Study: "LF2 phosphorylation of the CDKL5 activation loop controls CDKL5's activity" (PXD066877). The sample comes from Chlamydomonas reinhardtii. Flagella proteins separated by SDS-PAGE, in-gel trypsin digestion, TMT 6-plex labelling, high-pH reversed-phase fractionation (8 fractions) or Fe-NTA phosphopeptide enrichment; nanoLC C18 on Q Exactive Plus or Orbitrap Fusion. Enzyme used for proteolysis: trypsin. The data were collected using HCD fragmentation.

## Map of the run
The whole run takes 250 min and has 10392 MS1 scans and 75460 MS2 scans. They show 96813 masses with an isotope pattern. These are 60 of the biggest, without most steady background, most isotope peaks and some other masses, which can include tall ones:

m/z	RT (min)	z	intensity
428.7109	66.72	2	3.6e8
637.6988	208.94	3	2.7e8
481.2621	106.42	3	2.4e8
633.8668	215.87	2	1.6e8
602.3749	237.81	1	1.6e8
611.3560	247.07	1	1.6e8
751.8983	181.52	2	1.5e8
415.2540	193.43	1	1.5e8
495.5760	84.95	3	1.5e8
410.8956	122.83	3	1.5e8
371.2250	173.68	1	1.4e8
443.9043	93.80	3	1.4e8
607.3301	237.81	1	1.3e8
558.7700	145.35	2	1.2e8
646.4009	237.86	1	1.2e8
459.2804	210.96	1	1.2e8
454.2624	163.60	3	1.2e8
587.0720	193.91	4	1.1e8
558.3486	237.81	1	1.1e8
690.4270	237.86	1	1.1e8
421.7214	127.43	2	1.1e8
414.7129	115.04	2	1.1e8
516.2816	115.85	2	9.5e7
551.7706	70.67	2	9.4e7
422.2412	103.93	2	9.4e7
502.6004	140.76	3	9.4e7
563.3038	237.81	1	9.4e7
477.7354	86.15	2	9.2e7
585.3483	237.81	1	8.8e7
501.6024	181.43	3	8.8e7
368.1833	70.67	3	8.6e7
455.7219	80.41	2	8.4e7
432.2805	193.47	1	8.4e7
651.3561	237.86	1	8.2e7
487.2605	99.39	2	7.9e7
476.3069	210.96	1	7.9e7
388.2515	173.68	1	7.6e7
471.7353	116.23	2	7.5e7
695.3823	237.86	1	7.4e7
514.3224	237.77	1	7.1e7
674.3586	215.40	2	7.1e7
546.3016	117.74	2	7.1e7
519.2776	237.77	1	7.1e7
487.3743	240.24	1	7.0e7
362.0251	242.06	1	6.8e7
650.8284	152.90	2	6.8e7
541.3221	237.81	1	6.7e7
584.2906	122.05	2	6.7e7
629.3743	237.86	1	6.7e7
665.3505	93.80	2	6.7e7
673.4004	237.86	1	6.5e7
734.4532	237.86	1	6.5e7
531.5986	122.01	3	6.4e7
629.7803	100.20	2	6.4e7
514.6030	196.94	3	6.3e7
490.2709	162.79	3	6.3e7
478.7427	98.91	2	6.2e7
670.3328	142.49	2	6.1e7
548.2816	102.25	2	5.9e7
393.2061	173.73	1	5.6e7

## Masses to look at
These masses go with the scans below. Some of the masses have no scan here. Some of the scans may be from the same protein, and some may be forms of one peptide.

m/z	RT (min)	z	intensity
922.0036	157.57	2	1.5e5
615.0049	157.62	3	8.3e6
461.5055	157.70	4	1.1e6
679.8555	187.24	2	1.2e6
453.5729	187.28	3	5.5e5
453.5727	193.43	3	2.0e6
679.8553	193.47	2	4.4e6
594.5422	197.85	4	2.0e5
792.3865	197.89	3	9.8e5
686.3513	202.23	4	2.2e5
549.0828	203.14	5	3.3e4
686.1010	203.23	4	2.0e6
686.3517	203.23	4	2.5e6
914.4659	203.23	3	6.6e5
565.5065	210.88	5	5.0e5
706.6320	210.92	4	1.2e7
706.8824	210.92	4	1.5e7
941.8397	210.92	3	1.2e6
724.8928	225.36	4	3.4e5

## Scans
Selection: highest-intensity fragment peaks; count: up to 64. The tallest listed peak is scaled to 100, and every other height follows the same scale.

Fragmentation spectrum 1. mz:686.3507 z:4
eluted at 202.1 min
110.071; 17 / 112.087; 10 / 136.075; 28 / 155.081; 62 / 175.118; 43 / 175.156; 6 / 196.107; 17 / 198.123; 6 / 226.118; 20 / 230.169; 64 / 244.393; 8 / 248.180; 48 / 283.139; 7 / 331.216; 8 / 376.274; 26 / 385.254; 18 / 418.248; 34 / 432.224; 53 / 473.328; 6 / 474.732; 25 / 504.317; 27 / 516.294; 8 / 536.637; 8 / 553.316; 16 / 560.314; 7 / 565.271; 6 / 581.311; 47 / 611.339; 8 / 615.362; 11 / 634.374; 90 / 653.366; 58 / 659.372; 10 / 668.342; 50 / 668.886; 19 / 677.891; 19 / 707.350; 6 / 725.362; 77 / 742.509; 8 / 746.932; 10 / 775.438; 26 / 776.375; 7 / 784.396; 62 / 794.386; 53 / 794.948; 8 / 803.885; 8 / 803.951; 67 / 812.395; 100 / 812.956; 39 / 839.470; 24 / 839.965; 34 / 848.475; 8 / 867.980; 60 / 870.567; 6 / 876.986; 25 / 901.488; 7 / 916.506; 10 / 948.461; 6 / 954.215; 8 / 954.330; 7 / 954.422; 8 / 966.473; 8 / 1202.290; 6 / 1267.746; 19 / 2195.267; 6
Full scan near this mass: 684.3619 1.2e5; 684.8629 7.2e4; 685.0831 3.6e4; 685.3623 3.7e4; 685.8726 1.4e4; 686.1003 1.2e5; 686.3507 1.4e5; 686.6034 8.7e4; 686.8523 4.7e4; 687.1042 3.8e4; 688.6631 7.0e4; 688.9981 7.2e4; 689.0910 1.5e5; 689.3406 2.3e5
Annotated peaks: 175.118 = y1 | 385.254 = y3 | 742.509 = y4 | 870.567 = y5 | 504.317 = y6 2+ | 1267.746 = y8 | 634.374 = y8 2+ | 331.216 = b1 | 418.248 = b2 | 581.311 = b3 | 668.342 = b4 | 725.362 = b5 | 812.395 = b6 | 966.473 = b8 | 668.886 = y9-H3PO4 2+ | 746.932 = y11-H3PO4 2+ | 775.438 = y12-H3PO4 2+ | 803.951 = y13-H3PO4 2+ | 839.470 = y14-H3PO4 2+ | 867.980 = y15-H3PO4 2+ | 916.506 = y16-H3PO4 2+ | 707.350 = b5-H2O | 794.386 = b6-H2O | 948.461 = b8-H2O | 553.316 = a3 | 784.396 = a6 | 155.081 = int. PG | 226.118 = int. PGA | 283.139 = int. PGAG | 110.071 = H immonium | 112.087 = R-NH3 immonium | 136.075 = Y immonium | 230.169 = whole tag | 839.965 = y14-H3PO4 2+ M+1
Top hit: [TMT6plex]-TSYSGSPGAGGGVS[Phospho]PYHQK[TMT6plex]PLR picked at isotope +1
Confidence: high
Close rivals: none close

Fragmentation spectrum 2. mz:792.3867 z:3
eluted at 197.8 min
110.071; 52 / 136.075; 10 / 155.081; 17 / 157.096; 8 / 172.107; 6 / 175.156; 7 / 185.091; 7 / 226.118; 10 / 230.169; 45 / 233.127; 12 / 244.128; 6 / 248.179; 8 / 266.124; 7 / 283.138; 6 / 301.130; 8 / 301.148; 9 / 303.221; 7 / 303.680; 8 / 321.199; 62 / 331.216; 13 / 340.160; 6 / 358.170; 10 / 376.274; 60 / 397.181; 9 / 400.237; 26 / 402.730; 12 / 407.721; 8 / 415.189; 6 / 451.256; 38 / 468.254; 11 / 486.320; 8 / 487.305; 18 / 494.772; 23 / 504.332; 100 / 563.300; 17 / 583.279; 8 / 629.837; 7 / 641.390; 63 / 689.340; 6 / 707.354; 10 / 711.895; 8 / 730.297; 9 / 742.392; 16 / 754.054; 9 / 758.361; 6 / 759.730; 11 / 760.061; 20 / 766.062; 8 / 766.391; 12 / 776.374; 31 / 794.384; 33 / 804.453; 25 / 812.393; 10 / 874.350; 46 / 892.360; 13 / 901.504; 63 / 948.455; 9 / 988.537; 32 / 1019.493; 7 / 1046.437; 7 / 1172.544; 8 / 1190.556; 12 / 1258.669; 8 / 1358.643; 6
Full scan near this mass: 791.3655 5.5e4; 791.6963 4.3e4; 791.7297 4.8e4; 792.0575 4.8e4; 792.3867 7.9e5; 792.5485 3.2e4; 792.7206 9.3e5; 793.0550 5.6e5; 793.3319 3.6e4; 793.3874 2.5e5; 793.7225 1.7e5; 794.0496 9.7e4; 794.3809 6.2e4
Annotated peaks: 376.274 = y1 | 504.332 = y2 | 641.390 = y3 | 321.199 = y3 2+ | 804.453 = y4 | 402.730 = y4 2+ | 901.504 = y5 | 451.256 = y5 2+ | 988.537 = y6 | 494.772 = y6 2+ | 1258.669 = y10 | 629.837 = y10 2+ | 742.392 = y13 2+ | 331.216 = b1 | 892.360 = b6 | 1046.437 = b8 | 486.320 = y2-H2O | 487.305 = y2-NH3 | 400.237 = b2-H3PO4 | 563.300 = b3-H3PO4 | 730.297 = b4-H2O | 707.354 = b5-H3PO4 | 794.384 = b6-H3PO4 | 874.350 = b6-H2O | 948.455 = b8-H3PO4 | 1019.493 = b9-H3PO4 | 1190.556 = b12-H3PO4 | 303.221 = a1 | 759.730 = p-H3PO4 3+ | 155.081 = int. PG | 157.096 = int. GV | 185.091 = int. SP | 226.118 = int. PGA | 244.128 = int. GVS | 266.124 = int. HQ | 283.138 = int. PGAG | 301.130 = int. YH | 301.148 = int. GGVS | 340.160 = int. PGAGG | 397.181 = int. PGAGGG | 110.071 = H immonium | 136.075 = Y immonium | 230.169 = whole tag | 760.061 = p-H3PO4 3+ M+1
Top hit: [TMT6plex]-TS[Phospho]YSGSPGAGGGVSPYHQK[TMT6plex]
Confidence: fairly high
Close rivals: none close

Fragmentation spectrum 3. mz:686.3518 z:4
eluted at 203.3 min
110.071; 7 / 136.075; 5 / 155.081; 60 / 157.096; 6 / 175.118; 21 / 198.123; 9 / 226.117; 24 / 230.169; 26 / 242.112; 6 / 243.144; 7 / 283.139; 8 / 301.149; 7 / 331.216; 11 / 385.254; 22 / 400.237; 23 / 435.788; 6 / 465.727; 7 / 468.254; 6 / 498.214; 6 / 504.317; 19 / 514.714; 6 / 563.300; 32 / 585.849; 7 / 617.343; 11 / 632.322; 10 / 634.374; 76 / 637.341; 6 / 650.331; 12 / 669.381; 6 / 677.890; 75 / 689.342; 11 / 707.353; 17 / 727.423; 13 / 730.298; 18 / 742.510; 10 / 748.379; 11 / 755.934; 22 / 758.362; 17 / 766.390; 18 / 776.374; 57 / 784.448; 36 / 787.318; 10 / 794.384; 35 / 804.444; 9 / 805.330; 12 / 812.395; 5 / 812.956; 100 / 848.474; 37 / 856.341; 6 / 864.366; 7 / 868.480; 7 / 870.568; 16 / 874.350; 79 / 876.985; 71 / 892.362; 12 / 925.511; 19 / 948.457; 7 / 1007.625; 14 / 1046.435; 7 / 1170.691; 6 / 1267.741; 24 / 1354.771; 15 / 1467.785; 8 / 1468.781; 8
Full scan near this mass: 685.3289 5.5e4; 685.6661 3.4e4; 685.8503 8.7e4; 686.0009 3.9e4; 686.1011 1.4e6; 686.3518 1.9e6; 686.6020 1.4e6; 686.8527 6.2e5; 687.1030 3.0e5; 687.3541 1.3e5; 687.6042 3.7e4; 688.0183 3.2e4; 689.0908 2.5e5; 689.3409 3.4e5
Annotated peaks: 175.118 = y1 | 385.254 = y3 | 742.510 = y4 | 870.568 = y5 | 435.788 = y5 2+ | 1007.625 = y6 | 504.317 = y6 2+ | 1170.691 = y7 | 585.849 = y7 2+ | 1267.741 = y8 | 634.374 = y8 2+ | 1354.771 = y9 | 677.890 = y9 2+ | 727.423 = y10 2+ | 755.934 = y11 2+ | 784.448 = y12 2+ | 812.956 = y13 2+ | 848.474 = y14 2+ | 876.985 = y15 2+ | 925.511 = y16 2+ | 617.343 = y16 3+ | 331.216 = b1 | 498.214 = b2 | 805.330 = b5 | 892.362 = b6 | 1046.435 = b8 | 669.381 = y9-NH3 2+ | 804.444 = y13-NH3 2+ | 400.237 = b2-H3PO4 | 563.300 = b3-H3PO4 | 650.331 = b4-H3PO4 | 730.298 = b4-H2O | 707.353 = b5-H3PO4 | 787.318 = b5-H2O | 794.384 = b6-H3PO4 | 874.350 = b6-H2O | 948.457 = b8-H3PO4 | 864.366 = a6 | 155.081 = int. PG | 157.096 = int. GV | 226.117 = int. PGA | 242.112 = int. GSP | 283.139 = int. PGAG | 301.149 = int. GGVS | 110.071 = H immonium | 136.075 = Y immonium | 230.169 = whole tag
Top hit: [TMT6plex]-TS[Phospho]YSGSPGAGGGVSPYHQK[TMT6plex]PLR picked at isotope +1
Confidence: fairly high
Close rivals: [TMT6plex]-T[Phospho]SYSGSPGAGGGVSPYHQK[TMT6plex]PLR picked at isotope +1 (very low)
Positional isomers that this scan does not fully resolve.

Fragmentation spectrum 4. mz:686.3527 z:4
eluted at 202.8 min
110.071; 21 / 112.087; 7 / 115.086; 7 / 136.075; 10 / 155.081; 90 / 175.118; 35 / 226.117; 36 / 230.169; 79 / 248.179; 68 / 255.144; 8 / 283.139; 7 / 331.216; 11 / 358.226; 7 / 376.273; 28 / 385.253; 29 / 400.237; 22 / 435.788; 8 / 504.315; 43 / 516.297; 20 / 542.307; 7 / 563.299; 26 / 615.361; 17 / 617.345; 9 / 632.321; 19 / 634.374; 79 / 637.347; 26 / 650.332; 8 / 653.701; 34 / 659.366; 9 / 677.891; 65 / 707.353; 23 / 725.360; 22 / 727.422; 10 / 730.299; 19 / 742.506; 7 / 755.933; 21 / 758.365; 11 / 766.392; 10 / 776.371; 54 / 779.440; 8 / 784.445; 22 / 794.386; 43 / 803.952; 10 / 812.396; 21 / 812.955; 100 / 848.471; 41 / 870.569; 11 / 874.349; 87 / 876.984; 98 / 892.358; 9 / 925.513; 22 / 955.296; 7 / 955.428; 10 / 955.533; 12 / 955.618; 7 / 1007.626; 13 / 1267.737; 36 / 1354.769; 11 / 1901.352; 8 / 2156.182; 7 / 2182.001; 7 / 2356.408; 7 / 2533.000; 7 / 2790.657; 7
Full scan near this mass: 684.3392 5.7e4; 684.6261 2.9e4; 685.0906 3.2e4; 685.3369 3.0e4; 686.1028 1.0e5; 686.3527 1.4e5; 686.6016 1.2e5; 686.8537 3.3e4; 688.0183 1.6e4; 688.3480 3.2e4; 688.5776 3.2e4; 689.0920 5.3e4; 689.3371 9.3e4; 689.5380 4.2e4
Annotated peaks: 175.118 = y1 | 385.253 = y3 | 742.506 = y4 | 870.569 = y5 | 435.788 = y5 2+ | 1007.626 = y6 | 504.315 = y6 2+ | 1267.737 = y8 | 634.374 = y8 2+ | 1354.769 = y9 | 677.891 = y9 2+ | 727.422 = y10 2+ | 755.933 = y11 2+ | 784.445 = y12 2+ | 812.955 = y13 2+ | 542.307 = y13 3+ | 848.471 = y14 2+ | 876.984 = y15 2+ | 925.513 = y16 2+ | 617.345 = y16 3+ | 331.216 = b1 | 892.358 = b6 | 803.952 = y13-H2O 2+ | 400.237 = b2-H3PO4 | 563.299 = b3-H3PO4 | 650.332 = b4-H3PO4 | 730.299 = b4-H2O | 707.353 = b5-H3PO4 | 794.386 = b6-H3PO4 | 874.349 = b6-H2O | 155.081 = int. PG | 226.117 = int. PGA | 283.139 = int. PGAG | 110.071 = H immonium | 112.087 = R-NH3 immonium | 136.075 = Y immonium | 230.169 = whole tag
Top hit: [TMT6plex]-TS[Phospho]YSGSPGAGGGVSPYHQK[TMT6plex]PLR picked at isotope +1
Confidence: fairly high
Close rivals: [TMT6plex]-T[Phospho]SYSGSPGAGGGVSPYHQK[TMT6plex]PLR picked at isotope +1 (very low)
Positional isomers that this scan does not fully resolve.

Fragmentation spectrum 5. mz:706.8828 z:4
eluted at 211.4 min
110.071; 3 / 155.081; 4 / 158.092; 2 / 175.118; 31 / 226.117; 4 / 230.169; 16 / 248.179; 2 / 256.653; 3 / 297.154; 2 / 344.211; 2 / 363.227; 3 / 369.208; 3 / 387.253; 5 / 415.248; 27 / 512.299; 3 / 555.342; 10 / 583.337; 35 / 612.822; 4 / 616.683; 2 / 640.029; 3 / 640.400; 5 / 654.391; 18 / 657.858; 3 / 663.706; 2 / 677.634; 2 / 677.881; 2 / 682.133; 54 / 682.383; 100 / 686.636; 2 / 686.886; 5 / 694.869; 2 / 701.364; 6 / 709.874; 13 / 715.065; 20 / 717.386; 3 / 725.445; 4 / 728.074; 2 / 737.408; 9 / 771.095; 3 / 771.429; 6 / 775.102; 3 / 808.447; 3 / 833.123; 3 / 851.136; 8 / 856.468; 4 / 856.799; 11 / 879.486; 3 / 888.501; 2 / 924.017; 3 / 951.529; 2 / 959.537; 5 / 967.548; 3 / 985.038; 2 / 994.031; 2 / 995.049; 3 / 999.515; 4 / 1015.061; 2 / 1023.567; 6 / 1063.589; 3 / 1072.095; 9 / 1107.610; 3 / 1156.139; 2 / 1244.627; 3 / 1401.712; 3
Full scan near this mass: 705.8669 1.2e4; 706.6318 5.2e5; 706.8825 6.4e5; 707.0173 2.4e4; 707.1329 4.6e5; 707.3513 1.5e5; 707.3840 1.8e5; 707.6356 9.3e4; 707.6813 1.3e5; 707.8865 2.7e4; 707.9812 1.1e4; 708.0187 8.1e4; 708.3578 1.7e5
Annotated peaks: 175.118 = y1 | 717.386 = y7 | 999.515 = y11 | 344.211 = b2 | 415.248 = b3 | 512.299 = b4 | 583.337 = b5 | 737.408 = b7 | 808.447 = b8 | 879.486 = b9 | 654.391 = b11 2+ | 158.092 = y1-NH3 | 612.822 = y13-H3PO4 2+ | 709.874 = y15-H3PO4 2+ | 888.501 = y16-H3PO4 2+ | 924.017 = y17-H3PO4 2+ | 959.537 = y18-H3PO4 2+ | 995.049 = y19-H3PO4 2+ | 1023.567 = y20-H3PO4 2+ | 1072.095 = y21-H3PO4 2+ | 1107.610 = y22-H3PO4 2+ | 1156.139 = y23-H3PO4 2+ | 387.253 = a3 | 555.342 = a5 | 682.133 = p-H3PO4 4+ | 155.081 = int. PG | 226.117 = int. GAP | 297.154 = int. GAPA | 725.445 = int. PGAAAK[TMT6plex] | 230.169 = whole tag | 682.383 = p-H3PO4 4+ M+1
Top hit: [TMT6plex]-GGAPAPGAAAK[TMT6plex]PPS[Phospho]RGGPAGGSILDR picked at isotope +1
Confidence: high
Close rivals: none close

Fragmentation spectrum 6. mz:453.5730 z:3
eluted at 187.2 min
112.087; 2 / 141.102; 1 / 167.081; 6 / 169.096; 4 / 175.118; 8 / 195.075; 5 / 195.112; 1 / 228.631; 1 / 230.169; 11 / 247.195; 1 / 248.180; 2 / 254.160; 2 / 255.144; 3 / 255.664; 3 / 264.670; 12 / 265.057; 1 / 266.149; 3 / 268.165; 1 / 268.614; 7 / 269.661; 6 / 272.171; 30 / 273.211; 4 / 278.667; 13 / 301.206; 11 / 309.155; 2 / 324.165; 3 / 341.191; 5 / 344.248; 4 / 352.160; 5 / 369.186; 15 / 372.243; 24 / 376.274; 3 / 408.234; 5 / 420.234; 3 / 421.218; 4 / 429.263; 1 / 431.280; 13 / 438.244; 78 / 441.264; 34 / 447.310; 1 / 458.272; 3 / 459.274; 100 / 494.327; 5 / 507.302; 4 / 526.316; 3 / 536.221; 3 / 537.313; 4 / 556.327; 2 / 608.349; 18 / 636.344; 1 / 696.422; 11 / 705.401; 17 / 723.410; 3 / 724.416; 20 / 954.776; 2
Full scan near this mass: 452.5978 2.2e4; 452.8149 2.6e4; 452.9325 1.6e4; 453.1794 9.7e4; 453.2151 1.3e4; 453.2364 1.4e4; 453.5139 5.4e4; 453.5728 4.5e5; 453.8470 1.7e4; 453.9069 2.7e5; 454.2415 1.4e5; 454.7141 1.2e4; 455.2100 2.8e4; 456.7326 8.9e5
Annotated peaks: 175.118 = y1 | 272.171 = y2 | 536.221 = y4 | 268.614 = y4 2+ | 301.206 = b1 | 372.243 = b2 | 459.274 = b3 | 556.327 = b4 | 724.416 = b6 | 254.160 = y2-H2O | 255.144 = y2-NH3 | 341.191 = y3-H3PO4 | 438.244 = y4-H3PO4 | 537.313 = y5-H3PO4 | 608.349 = y6-H3PO4 | 705.401 = y7-H3PO4 | 441.264 = b3-H2O | 273.211 = a1 | 344.248 = a2 | 431.280 = a3 | 696.422 = a6 | 141.102 = int. PA-CO | 169.096 = int. PA | 195.112 = int. PP | 265.057 = int. PS[Phospho] | 266.149 = int. PPA | 268.165 = int. PAV | 112.087 = R-NH3 immonium | 230.169 = whole tag
Top hit: [TMT6plex]-AASPPAVPS[Phospho]PR
Confidence: high
Close rivals: none close

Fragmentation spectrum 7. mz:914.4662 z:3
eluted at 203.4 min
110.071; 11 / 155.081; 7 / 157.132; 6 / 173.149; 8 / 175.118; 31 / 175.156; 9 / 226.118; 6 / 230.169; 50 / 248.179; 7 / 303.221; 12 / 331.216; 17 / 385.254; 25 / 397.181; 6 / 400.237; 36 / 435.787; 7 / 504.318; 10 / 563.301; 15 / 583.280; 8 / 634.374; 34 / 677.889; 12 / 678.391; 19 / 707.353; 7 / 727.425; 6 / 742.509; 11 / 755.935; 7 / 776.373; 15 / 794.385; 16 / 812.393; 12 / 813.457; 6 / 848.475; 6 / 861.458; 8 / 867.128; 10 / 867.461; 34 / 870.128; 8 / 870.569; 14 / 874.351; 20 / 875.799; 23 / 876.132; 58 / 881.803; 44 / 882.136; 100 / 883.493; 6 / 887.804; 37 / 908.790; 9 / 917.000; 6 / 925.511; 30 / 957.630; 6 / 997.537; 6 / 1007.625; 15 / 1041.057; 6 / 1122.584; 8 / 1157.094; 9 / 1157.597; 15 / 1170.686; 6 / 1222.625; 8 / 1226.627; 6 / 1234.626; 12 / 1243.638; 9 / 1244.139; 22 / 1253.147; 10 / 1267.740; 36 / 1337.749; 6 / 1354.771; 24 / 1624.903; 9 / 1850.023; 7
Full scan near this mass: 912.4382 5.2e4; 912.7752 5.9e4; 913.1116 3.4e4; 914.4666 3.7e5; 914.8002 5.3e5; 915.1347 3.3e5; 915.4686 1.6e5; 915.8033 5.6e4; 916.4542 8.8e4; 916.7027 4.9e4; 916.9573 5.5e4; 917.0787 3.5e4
Relative to scan 2, this peptide measures about 366.24 Da heavier. Shared peaks include that scan's b1. Shifted by that mass, divided by the ion's charge: scan 2's y1 to 742.509 (y4 here), y2 to 870.569 (y5 here), y3 to 1007.625 (y6 here), y3 2+ to 504.318 (y6 2+ here), y4 to 1170.686 (y7 here).
Annotated peaks: 175.118 = y1 | 385.254 = y3 | 742.509 = y4 | 870.569 = y5 | 435.787 = y5 2+ | 1007.625 = y6 | 504.318 = y6 2+ | 1170.686 = y7 | 1267.740 = y8 | 634.374 = y8 2+ | 1354.771 = y9 | 677.889 = y9 2+ | 727.425 = y10 2+ | 755.935 = y11 2+ | 1624.903 = y13 | 848.475 = y14 2+ | 1850.023 = y16 | 925.511 = y16 2+ | 997.537 = y18 2+ | 1041.057 = y19 2+ | 1122.584 = y20 2+ | 331.216 = b1 | 1337.749 = y9-NH3 | 917.000 = y16-NH3 2+ | 1157.094 = y21-H3PO4 2+ | 400.237 = b2-H3PO4 | 563.301 = b3-H3PO4 | 707.353 = b5-H3PO4 | 794.385 = b6-H3PO4 | 874.351 = b6-H2O | 303.221 = a1 | 881.803 = p-H3PO4 3+ | 908.790 = p-NH3 3+ | 155.081 = int. PG | 226.118 = int. PGA | 397.181 = int. PGAGGG | 883.493 = int. PYHQK[TMT6plex] | 110.071 = H immonium | 230.169 = whole tag | 678.391 = y9 2+ M+1 | 882.136 = p-H3PO4 3+ M+1 | 1157.597 = y21-H3PO4 2+ M+1
Top hit: [TMT6plex]-TS[Phospho]YSGSPGAGGGVSPYHQK[TMT6plex]PLR
Confidence: fairly high
Close rivals: none close

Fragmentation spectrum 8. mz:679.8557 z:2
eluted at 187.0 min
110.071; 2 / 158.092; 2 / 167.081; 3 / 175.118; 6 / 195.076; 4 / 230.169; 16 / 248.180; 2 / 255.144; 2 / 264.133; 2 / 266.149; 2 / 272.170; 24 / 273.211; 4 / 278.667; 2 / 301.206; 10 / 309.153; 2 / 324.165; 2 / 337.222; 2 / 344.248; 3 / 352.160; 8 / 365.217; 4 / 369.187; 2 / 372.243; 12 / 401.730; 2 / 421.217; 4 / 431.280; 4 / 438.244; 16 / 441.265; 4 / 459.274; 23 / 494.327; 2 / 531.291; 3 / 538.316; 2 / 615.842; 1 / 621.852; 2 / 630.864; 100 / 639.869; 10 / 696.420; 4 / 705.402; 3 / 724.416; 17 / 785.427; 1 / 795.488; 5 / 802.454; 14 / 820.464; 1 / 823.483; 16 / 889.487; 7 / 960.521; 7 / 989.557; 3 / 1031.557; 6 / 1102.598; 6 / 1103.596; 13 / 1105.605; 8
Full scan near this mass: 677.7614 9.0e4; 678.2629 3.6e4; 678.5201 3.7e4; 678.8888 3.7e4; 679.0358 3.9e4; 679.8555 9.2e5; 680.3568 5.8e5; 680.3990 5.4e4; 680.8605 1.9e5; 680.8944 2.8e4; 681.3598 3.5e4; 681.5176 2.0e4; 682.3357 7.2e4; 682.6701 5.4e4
The same neutral mass as scan 6, in a different charge state and at about the same time. Recurring here: scan 6's b1, b2, b3, b6, y1 and y2.
Annotated peaks: 175.118 = y1 | 272.170 = y2 | 301.206 = b1 | 372.243 = b2 | 459.274 = b3 | 724.416 = b6 | 823.483 = b7 | 158.092 = y1-NH3 | 255.144 = y2-NH3 | 438.244 = y4-H3PO4 | 705.402 = y7-H3PO4 | 802.454 = y8-H3PO4 | 401.730 = y8-H3PO4 2+ | 889.487 = y9-H3PO4 | 960.521 = y10-H3PO4 | 441.265 = b3-H2O | 538.316 = b4-H2O | 989.557 = b9-H3PO4 | 273.211 = a1 | 344.248 = a2 | 431.280 = a3 | 696.420 = a6 | 795.488 = a7 | 630.864 = p-H3PO4 2+ | 266.149 = int. PPA | 365.217 = int. PPAV | 230.169 = whole tag
Top hit: [TMT6plex]-AASPPAVPS[Phospho]PR
Confidence: high
Close rivals: none close

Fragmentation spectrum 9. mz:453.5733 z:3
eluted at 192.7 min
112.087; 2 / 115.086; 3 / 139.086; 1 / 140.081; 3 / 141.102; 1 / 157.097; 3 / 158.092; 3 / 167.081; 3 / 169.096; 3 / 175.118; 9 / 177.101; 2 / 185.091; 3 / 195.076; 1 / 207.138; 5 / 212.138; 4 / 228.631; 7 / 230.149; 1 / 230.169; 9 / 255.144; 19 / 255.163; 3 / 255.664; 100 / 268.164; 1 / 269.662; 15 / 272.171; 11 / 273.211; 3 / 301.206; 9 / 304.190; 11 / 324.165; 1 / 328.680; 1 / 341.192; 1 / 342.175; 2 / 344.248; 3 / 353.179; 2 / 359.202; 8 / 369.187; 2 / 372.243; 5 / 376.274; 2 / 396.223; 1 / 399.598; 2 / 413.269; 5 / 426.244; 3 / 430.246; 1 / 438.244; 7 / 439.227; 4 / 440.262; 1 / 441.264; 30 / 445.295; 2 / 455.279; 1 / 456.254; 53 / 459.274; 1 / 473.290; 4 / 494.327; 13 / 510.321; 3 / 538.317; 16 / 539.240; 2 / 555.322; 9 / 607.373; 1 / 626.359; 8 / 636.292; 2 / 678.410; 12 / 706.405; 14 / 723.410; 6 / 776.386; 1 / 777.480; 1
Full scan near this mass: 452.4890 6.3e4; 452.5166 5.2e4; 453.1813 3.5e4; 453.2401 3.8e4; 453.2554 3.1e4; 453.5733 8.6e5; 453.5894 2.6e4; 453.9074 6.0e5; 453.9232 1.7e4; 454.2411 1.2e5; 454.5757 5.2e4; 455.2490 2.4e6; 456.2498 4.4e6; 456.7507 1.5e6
Same precursor as scan 6, but 5 min later. A modification may sit on another residue here, which would move the fragments between the two sites. Recurring here: scan 6's b1, b2, y1 and y2.
Annotated peaks: 175.118 = y1 | 272.171 = y2 | 359.202 = y3 | 456.254 = y4 | 228.631 = y4 2+ | 555.322 = y5 | 626.359 = y6 | 723.410 = y7 | 301.206 = b1 | 372.243 = b2 | 539.240 = b3 | 636.292 = b4 | 158.092 = y1-NH3 | 255.144 = y2-NH3 | 341.192 = y3-H2O | 342.175 = y3-NH3 | 438.244 = y4-H2O | 439.227 = y4-NH3 | 441.264 = b3-H3PO4 | 538.317 = b4-H3PO4 | 706.405 = b6-H3PO4 | 273.211 = a1 | 344.248 = a2 | 141.102 = int. PA-CO | 157.097 = int. PS-CO | 167.081 = int. PS-H2O | 169.096 = int. PA | 185.091 = int. PS | 268.164 = int. PAV | 112.087 = R-NH3 immonium | 230.169 = whole tag
Top hit: [TMT6plex]-AAS[Phospho]PPAVPSPR
Confidence: high
Close rivals: none close

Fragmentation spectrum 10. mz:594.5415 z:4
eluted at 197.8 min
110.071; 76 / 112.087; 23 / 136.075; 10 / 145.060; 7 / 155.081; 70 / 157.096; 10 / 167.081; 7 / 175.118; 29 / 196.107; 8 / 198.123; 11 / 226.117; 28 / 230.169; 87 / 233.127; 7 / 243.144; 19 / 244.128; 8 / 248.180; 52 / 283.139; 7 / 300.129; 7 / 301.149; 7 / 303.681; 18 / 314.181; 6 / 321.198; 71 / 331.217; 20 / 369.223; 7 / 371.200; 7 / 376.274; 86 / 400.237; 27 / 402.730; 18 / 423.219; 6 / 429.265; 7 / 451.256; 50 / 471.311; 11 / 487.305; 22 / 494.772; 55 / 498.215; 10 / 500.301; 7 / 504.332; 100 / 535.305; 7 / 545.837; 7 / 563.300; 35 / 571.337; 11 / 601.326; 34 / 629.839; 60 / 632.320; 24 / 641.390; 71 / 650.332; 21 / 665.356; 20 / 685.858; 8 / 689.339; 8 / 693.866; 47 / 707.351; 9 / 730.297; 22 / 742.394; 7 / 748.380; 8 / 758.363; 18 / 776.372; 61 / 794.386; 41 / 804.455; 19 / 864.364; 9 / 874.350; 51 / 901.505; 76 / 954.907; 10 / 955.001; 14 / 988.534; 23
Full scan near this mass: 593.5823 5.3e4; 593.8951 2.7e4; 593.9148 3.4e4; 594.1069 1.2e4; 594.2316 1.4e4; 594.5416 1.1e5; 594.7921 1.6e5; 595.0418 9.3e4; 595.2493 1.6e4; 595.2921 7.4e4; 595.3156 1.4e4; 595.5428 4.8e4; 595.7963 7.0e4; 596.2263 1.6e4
Same neutral mass as scan 2, at another charge and at about the same time. Recurring here: that scan's y4, y4 2+, y5, y5 2+, y6, y6 2+, y10 2+ and y13 2+.
Annotated peaks: 376.274 = y1 | 504.332 = y2 | 641.390 = y3 | 321.198 = y3 2+ | 804.455 = y4 | 402.730 = y4 2+ | 901.505 = y5 | 451.256 = y5 2+ | 988.534 = y6 | 494.772 = y6 2+ | 601.326 = y9 2+ | 629.839 = y10 2+ | 665.356 = y11 2+ | 693.866 = y12 2+ | 742.394 = y13 2+ | 331.217 = b1 | 498.215 = b2 | 487.305 = y2-NH3 | 535.305 = y7-H2O 2+ | 400.237 = b2-H3PO4 | 563.300 = b3-H3PO4 | 650.332 = b4-H3PO4 | 730.297 = b4-H2O | 707.351 = b5-H3PO4 | 794.386 = b6-H3PO4 | 874.350 = b6-H2O | 145.060 = int. SG | 155.081 = int. PG | 157.096 = int. GV | 226.117 = int. PGA | 244.128 = int. GVS | 283.139 = int. PGAG | 301.149 = int. GGVS | 110.071 = H immonium | 136.075 = Y immonium | 230.169 = whole tag
Top hit: [TMT6plex]-TS[Phospho]YSGSPGAGGGVSPYHQK[TMT6plex]
Confidence: fairly high
Close rivals: none close

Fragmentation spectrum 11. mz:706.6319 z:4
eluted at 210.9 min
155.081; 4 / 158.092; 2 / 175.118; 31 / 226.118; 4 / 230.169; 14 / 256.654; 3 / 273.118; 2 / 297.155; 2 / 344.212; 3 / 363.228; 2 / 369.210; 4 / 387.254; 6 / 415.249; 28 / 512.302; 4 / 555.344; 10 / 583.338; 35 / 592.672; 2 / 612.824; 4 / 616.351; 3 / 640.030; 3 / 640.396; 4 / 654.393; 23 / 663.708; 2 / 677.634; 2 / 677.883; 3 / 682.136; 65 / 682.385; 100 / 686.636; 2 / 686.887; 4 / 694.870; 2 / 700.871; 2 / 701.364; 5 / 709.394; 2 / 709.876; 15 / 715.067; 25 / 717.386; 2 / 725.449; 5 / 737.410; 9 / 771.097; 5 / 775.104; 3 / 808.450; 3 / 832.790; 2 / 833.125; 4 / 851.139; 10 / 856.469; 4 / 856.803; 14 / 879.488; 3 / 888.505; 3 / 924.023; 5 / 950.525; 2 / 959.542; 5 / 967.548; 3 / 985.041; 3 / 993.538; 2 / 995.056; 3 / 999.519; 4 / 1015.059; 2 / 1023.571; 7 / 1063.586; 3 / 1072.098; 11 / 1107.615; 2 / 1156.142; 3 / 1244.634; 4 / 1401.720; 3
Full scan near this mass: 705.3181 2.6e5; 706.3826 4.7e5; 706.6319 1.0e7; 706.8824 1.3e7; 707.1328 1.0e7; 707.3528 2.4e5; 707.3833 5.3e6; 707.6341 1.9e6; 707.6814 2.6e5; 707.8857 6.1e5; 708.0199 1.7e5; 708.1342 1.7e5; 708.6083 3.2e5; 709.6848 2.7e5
Annotated peaks: 175.118 = y1 | 717.386 = y7 | 999.519 = y11 | 344.212 = b2 | 415.249 = b3 | 512.302 = b4 | 583.338 = b5 | 737.410 = b7 | 808.450 = b8 | 879.488 = b9 | 950.525 = b10 | 654.393 = b11 2+ | 158.092 = y1-NH3 | 273.118 = y2-NH3 | 612.824 = y13-H3PO4 2+ | 709.876 = y15-H3PO4 2+ | 888.505 = y16-H3PO4 2+ | 924.023 = y17-H3PO4 2+ | 959.542 = y18-H3PO4 2+ | 995.056 = y19-H3PO4 2+ | 1023.571 = y20-H3PO4 2+ | 1072.098 = y21-H3PO4 2+ | 1107.615 = y22-H3PO4 2+ | 1156.142 = y23-H3PO4 2+ | 387.254 = a3 | 555.344 = a5 | 682.136 = p-H3PO4 4+ | 155.081 = int. PG | 226.118 = int. GAP | 297.155 = int. GAPA | 725.449 = int. PGAAAK[TMT6plex] | 230.169 = whole tag | 682.385 = p-H3PO4 4+ M+1
Top hit: [TMT6plex]-GGAPAPGAAAK[TMT6plex]PPS[Phospho]RGGPAGGSILDR
Confidence: high
Close rivals: none close

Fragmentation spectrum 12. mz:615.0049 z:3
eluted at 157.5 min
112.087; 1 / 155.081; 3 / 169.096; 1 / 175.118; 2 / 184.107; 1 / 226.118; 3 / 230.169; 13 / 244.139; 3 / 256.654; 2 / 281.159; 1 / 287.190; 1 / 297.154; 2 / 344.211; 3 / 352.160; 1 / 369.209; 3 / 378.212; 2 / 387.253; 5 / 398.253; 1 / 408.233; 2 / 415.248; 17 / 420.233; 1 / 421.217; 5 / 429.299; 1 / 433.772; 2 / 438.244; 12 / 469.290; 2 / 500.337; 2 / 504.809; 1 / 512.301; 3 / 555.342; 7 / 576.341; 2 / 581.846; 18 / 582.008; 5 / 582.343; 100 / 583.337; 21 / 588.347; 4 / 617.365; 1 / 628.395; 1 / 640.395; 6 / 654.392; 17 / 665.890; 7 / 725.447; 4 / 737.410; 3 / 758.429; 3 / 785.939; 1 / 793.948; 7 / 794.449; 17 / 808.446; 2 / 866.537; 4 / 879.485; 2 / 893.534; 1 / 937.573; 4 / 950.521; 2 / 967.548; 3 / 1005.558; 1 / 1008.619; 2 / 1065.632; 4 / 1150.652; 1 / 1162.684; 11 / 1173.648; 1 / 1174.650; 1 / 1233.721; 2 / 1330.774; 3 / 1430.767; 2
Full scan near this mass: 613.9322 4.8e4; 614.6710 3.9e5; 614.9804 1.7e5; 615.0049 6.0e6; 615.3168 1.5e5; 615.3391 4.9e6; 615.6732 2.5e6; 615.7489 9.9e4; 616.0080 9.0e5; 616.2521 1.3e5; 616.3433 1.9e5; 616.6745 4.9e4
Relative to scan 11, the neutral mass is about 980.51 Da lighter. Shared peaks include scan 11's b4, b5, b7, b8, b9, b10, b11 2+ and y1.
Annotated peaks: 175.118 = y1 | 287.190 = b1 | 344.211 = b2 | 415.248 = b3 | 512.301 = b4 | 583.337 = b5 | 737.410 = b7 | 808.446 = b8 | 879.485 = b9 | 950.521 = b10 | 654.392 = b11 2+ | 244.139 = y2-H3PO4 | 438.244 = y4-H3PO4 | 398.253 = y5-H3PO4 2+ | 866.537 = y6-H3PO4 | 433.772 = y6-H3PO4 2+ | 937.573 = y7-H3PO4 | 469.290 = y7-H3PO4 2+ | 1008.619 = y8-H3PO4 | 504.809 = y8-H3PO4 2+ | 1065.632 = y9-H3PO4 | 1162.684 = y10-H3PO4 | 581.846 = y10-H3PO4 2+ | 1233.721 = y11-H3PO4 | 617.365 = y11-H3PO4 2+ | 1330.774 = y12-H3PO4 | 665.890 = y12-H3PO4 2+ | 387.253 = a3 | 555.342 = a5 | 582.343 = p-H3PO4 3+ | 155.081 = int. PG | 169.096 = int. AP | 226.118 = int. GAP | 297.154 = int. GAPA | 429.299 = int. AK[TMT6plex] | 500.337 = int. AAK[TMT6plex] | 725.447 = int. PGAAAK[TMT6plex] | 112.087 = R-NH3 immonium | 230.169 = whole tag
Top hit: [TMT6plex]-GGAPAPGAAAK[TMT6plex]PPS[Phospho]R
Confidence: high
Close rivals: none close

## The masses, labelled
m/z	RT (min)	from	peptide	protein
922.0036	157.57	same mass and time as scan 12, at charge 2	[TMT6plex]-GGAPAPGAAAK[TMT6plex]PPS[Phospho]R	Uncharacterized protein (A8IU61)
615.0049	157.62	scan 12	[TMT6plex]-GGAPAPGAAAK[TMT6plex]PPS[Phospho]R	Uncharacterized protein (A8IU61)
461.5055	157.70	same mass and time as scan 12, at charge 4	[TMT6plex]-GGAPAPGAAAK[TMT6plex]PPS[Phospho]R	Uncharacterized protein (A8IU61)
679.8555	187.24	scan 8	[TMT6plex]-AASPPAVPS[Phospho]PR	Uncharacterized protein (A8IU61)
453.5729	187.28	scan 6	[TMT6plex]-AASPPAVPS[Phospho]PR	Uncharacterized protein (A8IU61)
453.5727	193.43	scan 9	[TMT6plex]-AAS[Phospho]PPAVPSPR	Uncharacterized protein (A8IU61)
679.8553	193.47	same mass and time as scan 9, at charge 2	[TMT6plex]-AAS[Phospho]PPAVPSPR	Uncharacterized protein (A8IU61)
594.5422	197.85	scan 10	[TMT6plex]-TS[Phospho]YSGSPGAGGGVSPYHQK[TMT6plex]	Uncharacterized protein (A8IU61)
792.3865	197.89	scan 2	[TMT6plex]-TS[Phospho]YSGSPGAGGGVSPYHQK[TMT6plex]	Uncharacterized protein (A8IU61)
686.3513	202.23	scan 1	[TMT6plex]-TSYSGSPGAGGGVS[Phospho]PYHQK[TMT6plex]PLR picked at isotope +1	Uncharacterized protein (A8IU61)
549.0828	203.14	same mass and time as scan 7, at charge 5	[TMT6plex]-TS[Phospho]YSGSPGAGGGVSPYHQK[TMT6plex]PLR	Uncharacterized protein (A8IU61)
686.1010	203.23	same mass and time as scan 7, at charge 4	[TMT6plex]-TS[Phospho]YSGSPGAGGGVSPYHQK[TMT6plex]PLR	Uncharacterized protein (A8IU61)
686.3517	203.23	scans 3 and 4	[TMT6plex]-TS[Phospho]YSGSPGAGGGVSPYHQK[TMT6plex]PLR picked at isotope +1 (site uncertain)	Uncharacterized protein (A8IU61)
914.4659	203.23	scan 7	[TMT6plex]-TS[Phospho]YSGSPGAGGGVSPYHQK[TMT6plex]PLR	Uncharacterized protein (A8IU61)
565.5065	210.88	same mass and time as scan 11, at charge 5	[TMT6plex]-GGAPAPGAAAK[TMT6plex]PPS[Phospho]RGGPAGGSILDR	Uncharacterized protein (A8IU61)
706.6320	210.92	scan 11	[TMT6plex]-GGAPAPGAAAK[TMT6plex]PPS[Phospho]RGGPAGGSILDR	Uncharacterized protein (A8IU61)
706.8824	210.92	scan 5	[TMT6plex]-GGAPAPGAAAK[TMT6plex]PPS[Phospho]RGGPAGGSILDR picked at isotope +1	Uncharacterized protein (A8IU61)
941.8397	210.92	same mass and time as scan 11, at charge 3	[TMT6plex]-GGAPAPGAAAK[TMT6plex]PPS[Phospho]RGGPAGGSILDR	Uncharacterized protein (A8IU61)
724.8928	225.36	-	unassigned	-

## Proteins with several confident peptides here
- Scans 1, 2, 3, 4, 5, 6, 7, 8, 9, 10, 11 and 12: 5 peptides of Uncharacterized protein (CHLRE_07g350350v5, A8IU61). These scans cover residues 297-318, 583-593 and 754-779 of its 1301 residues.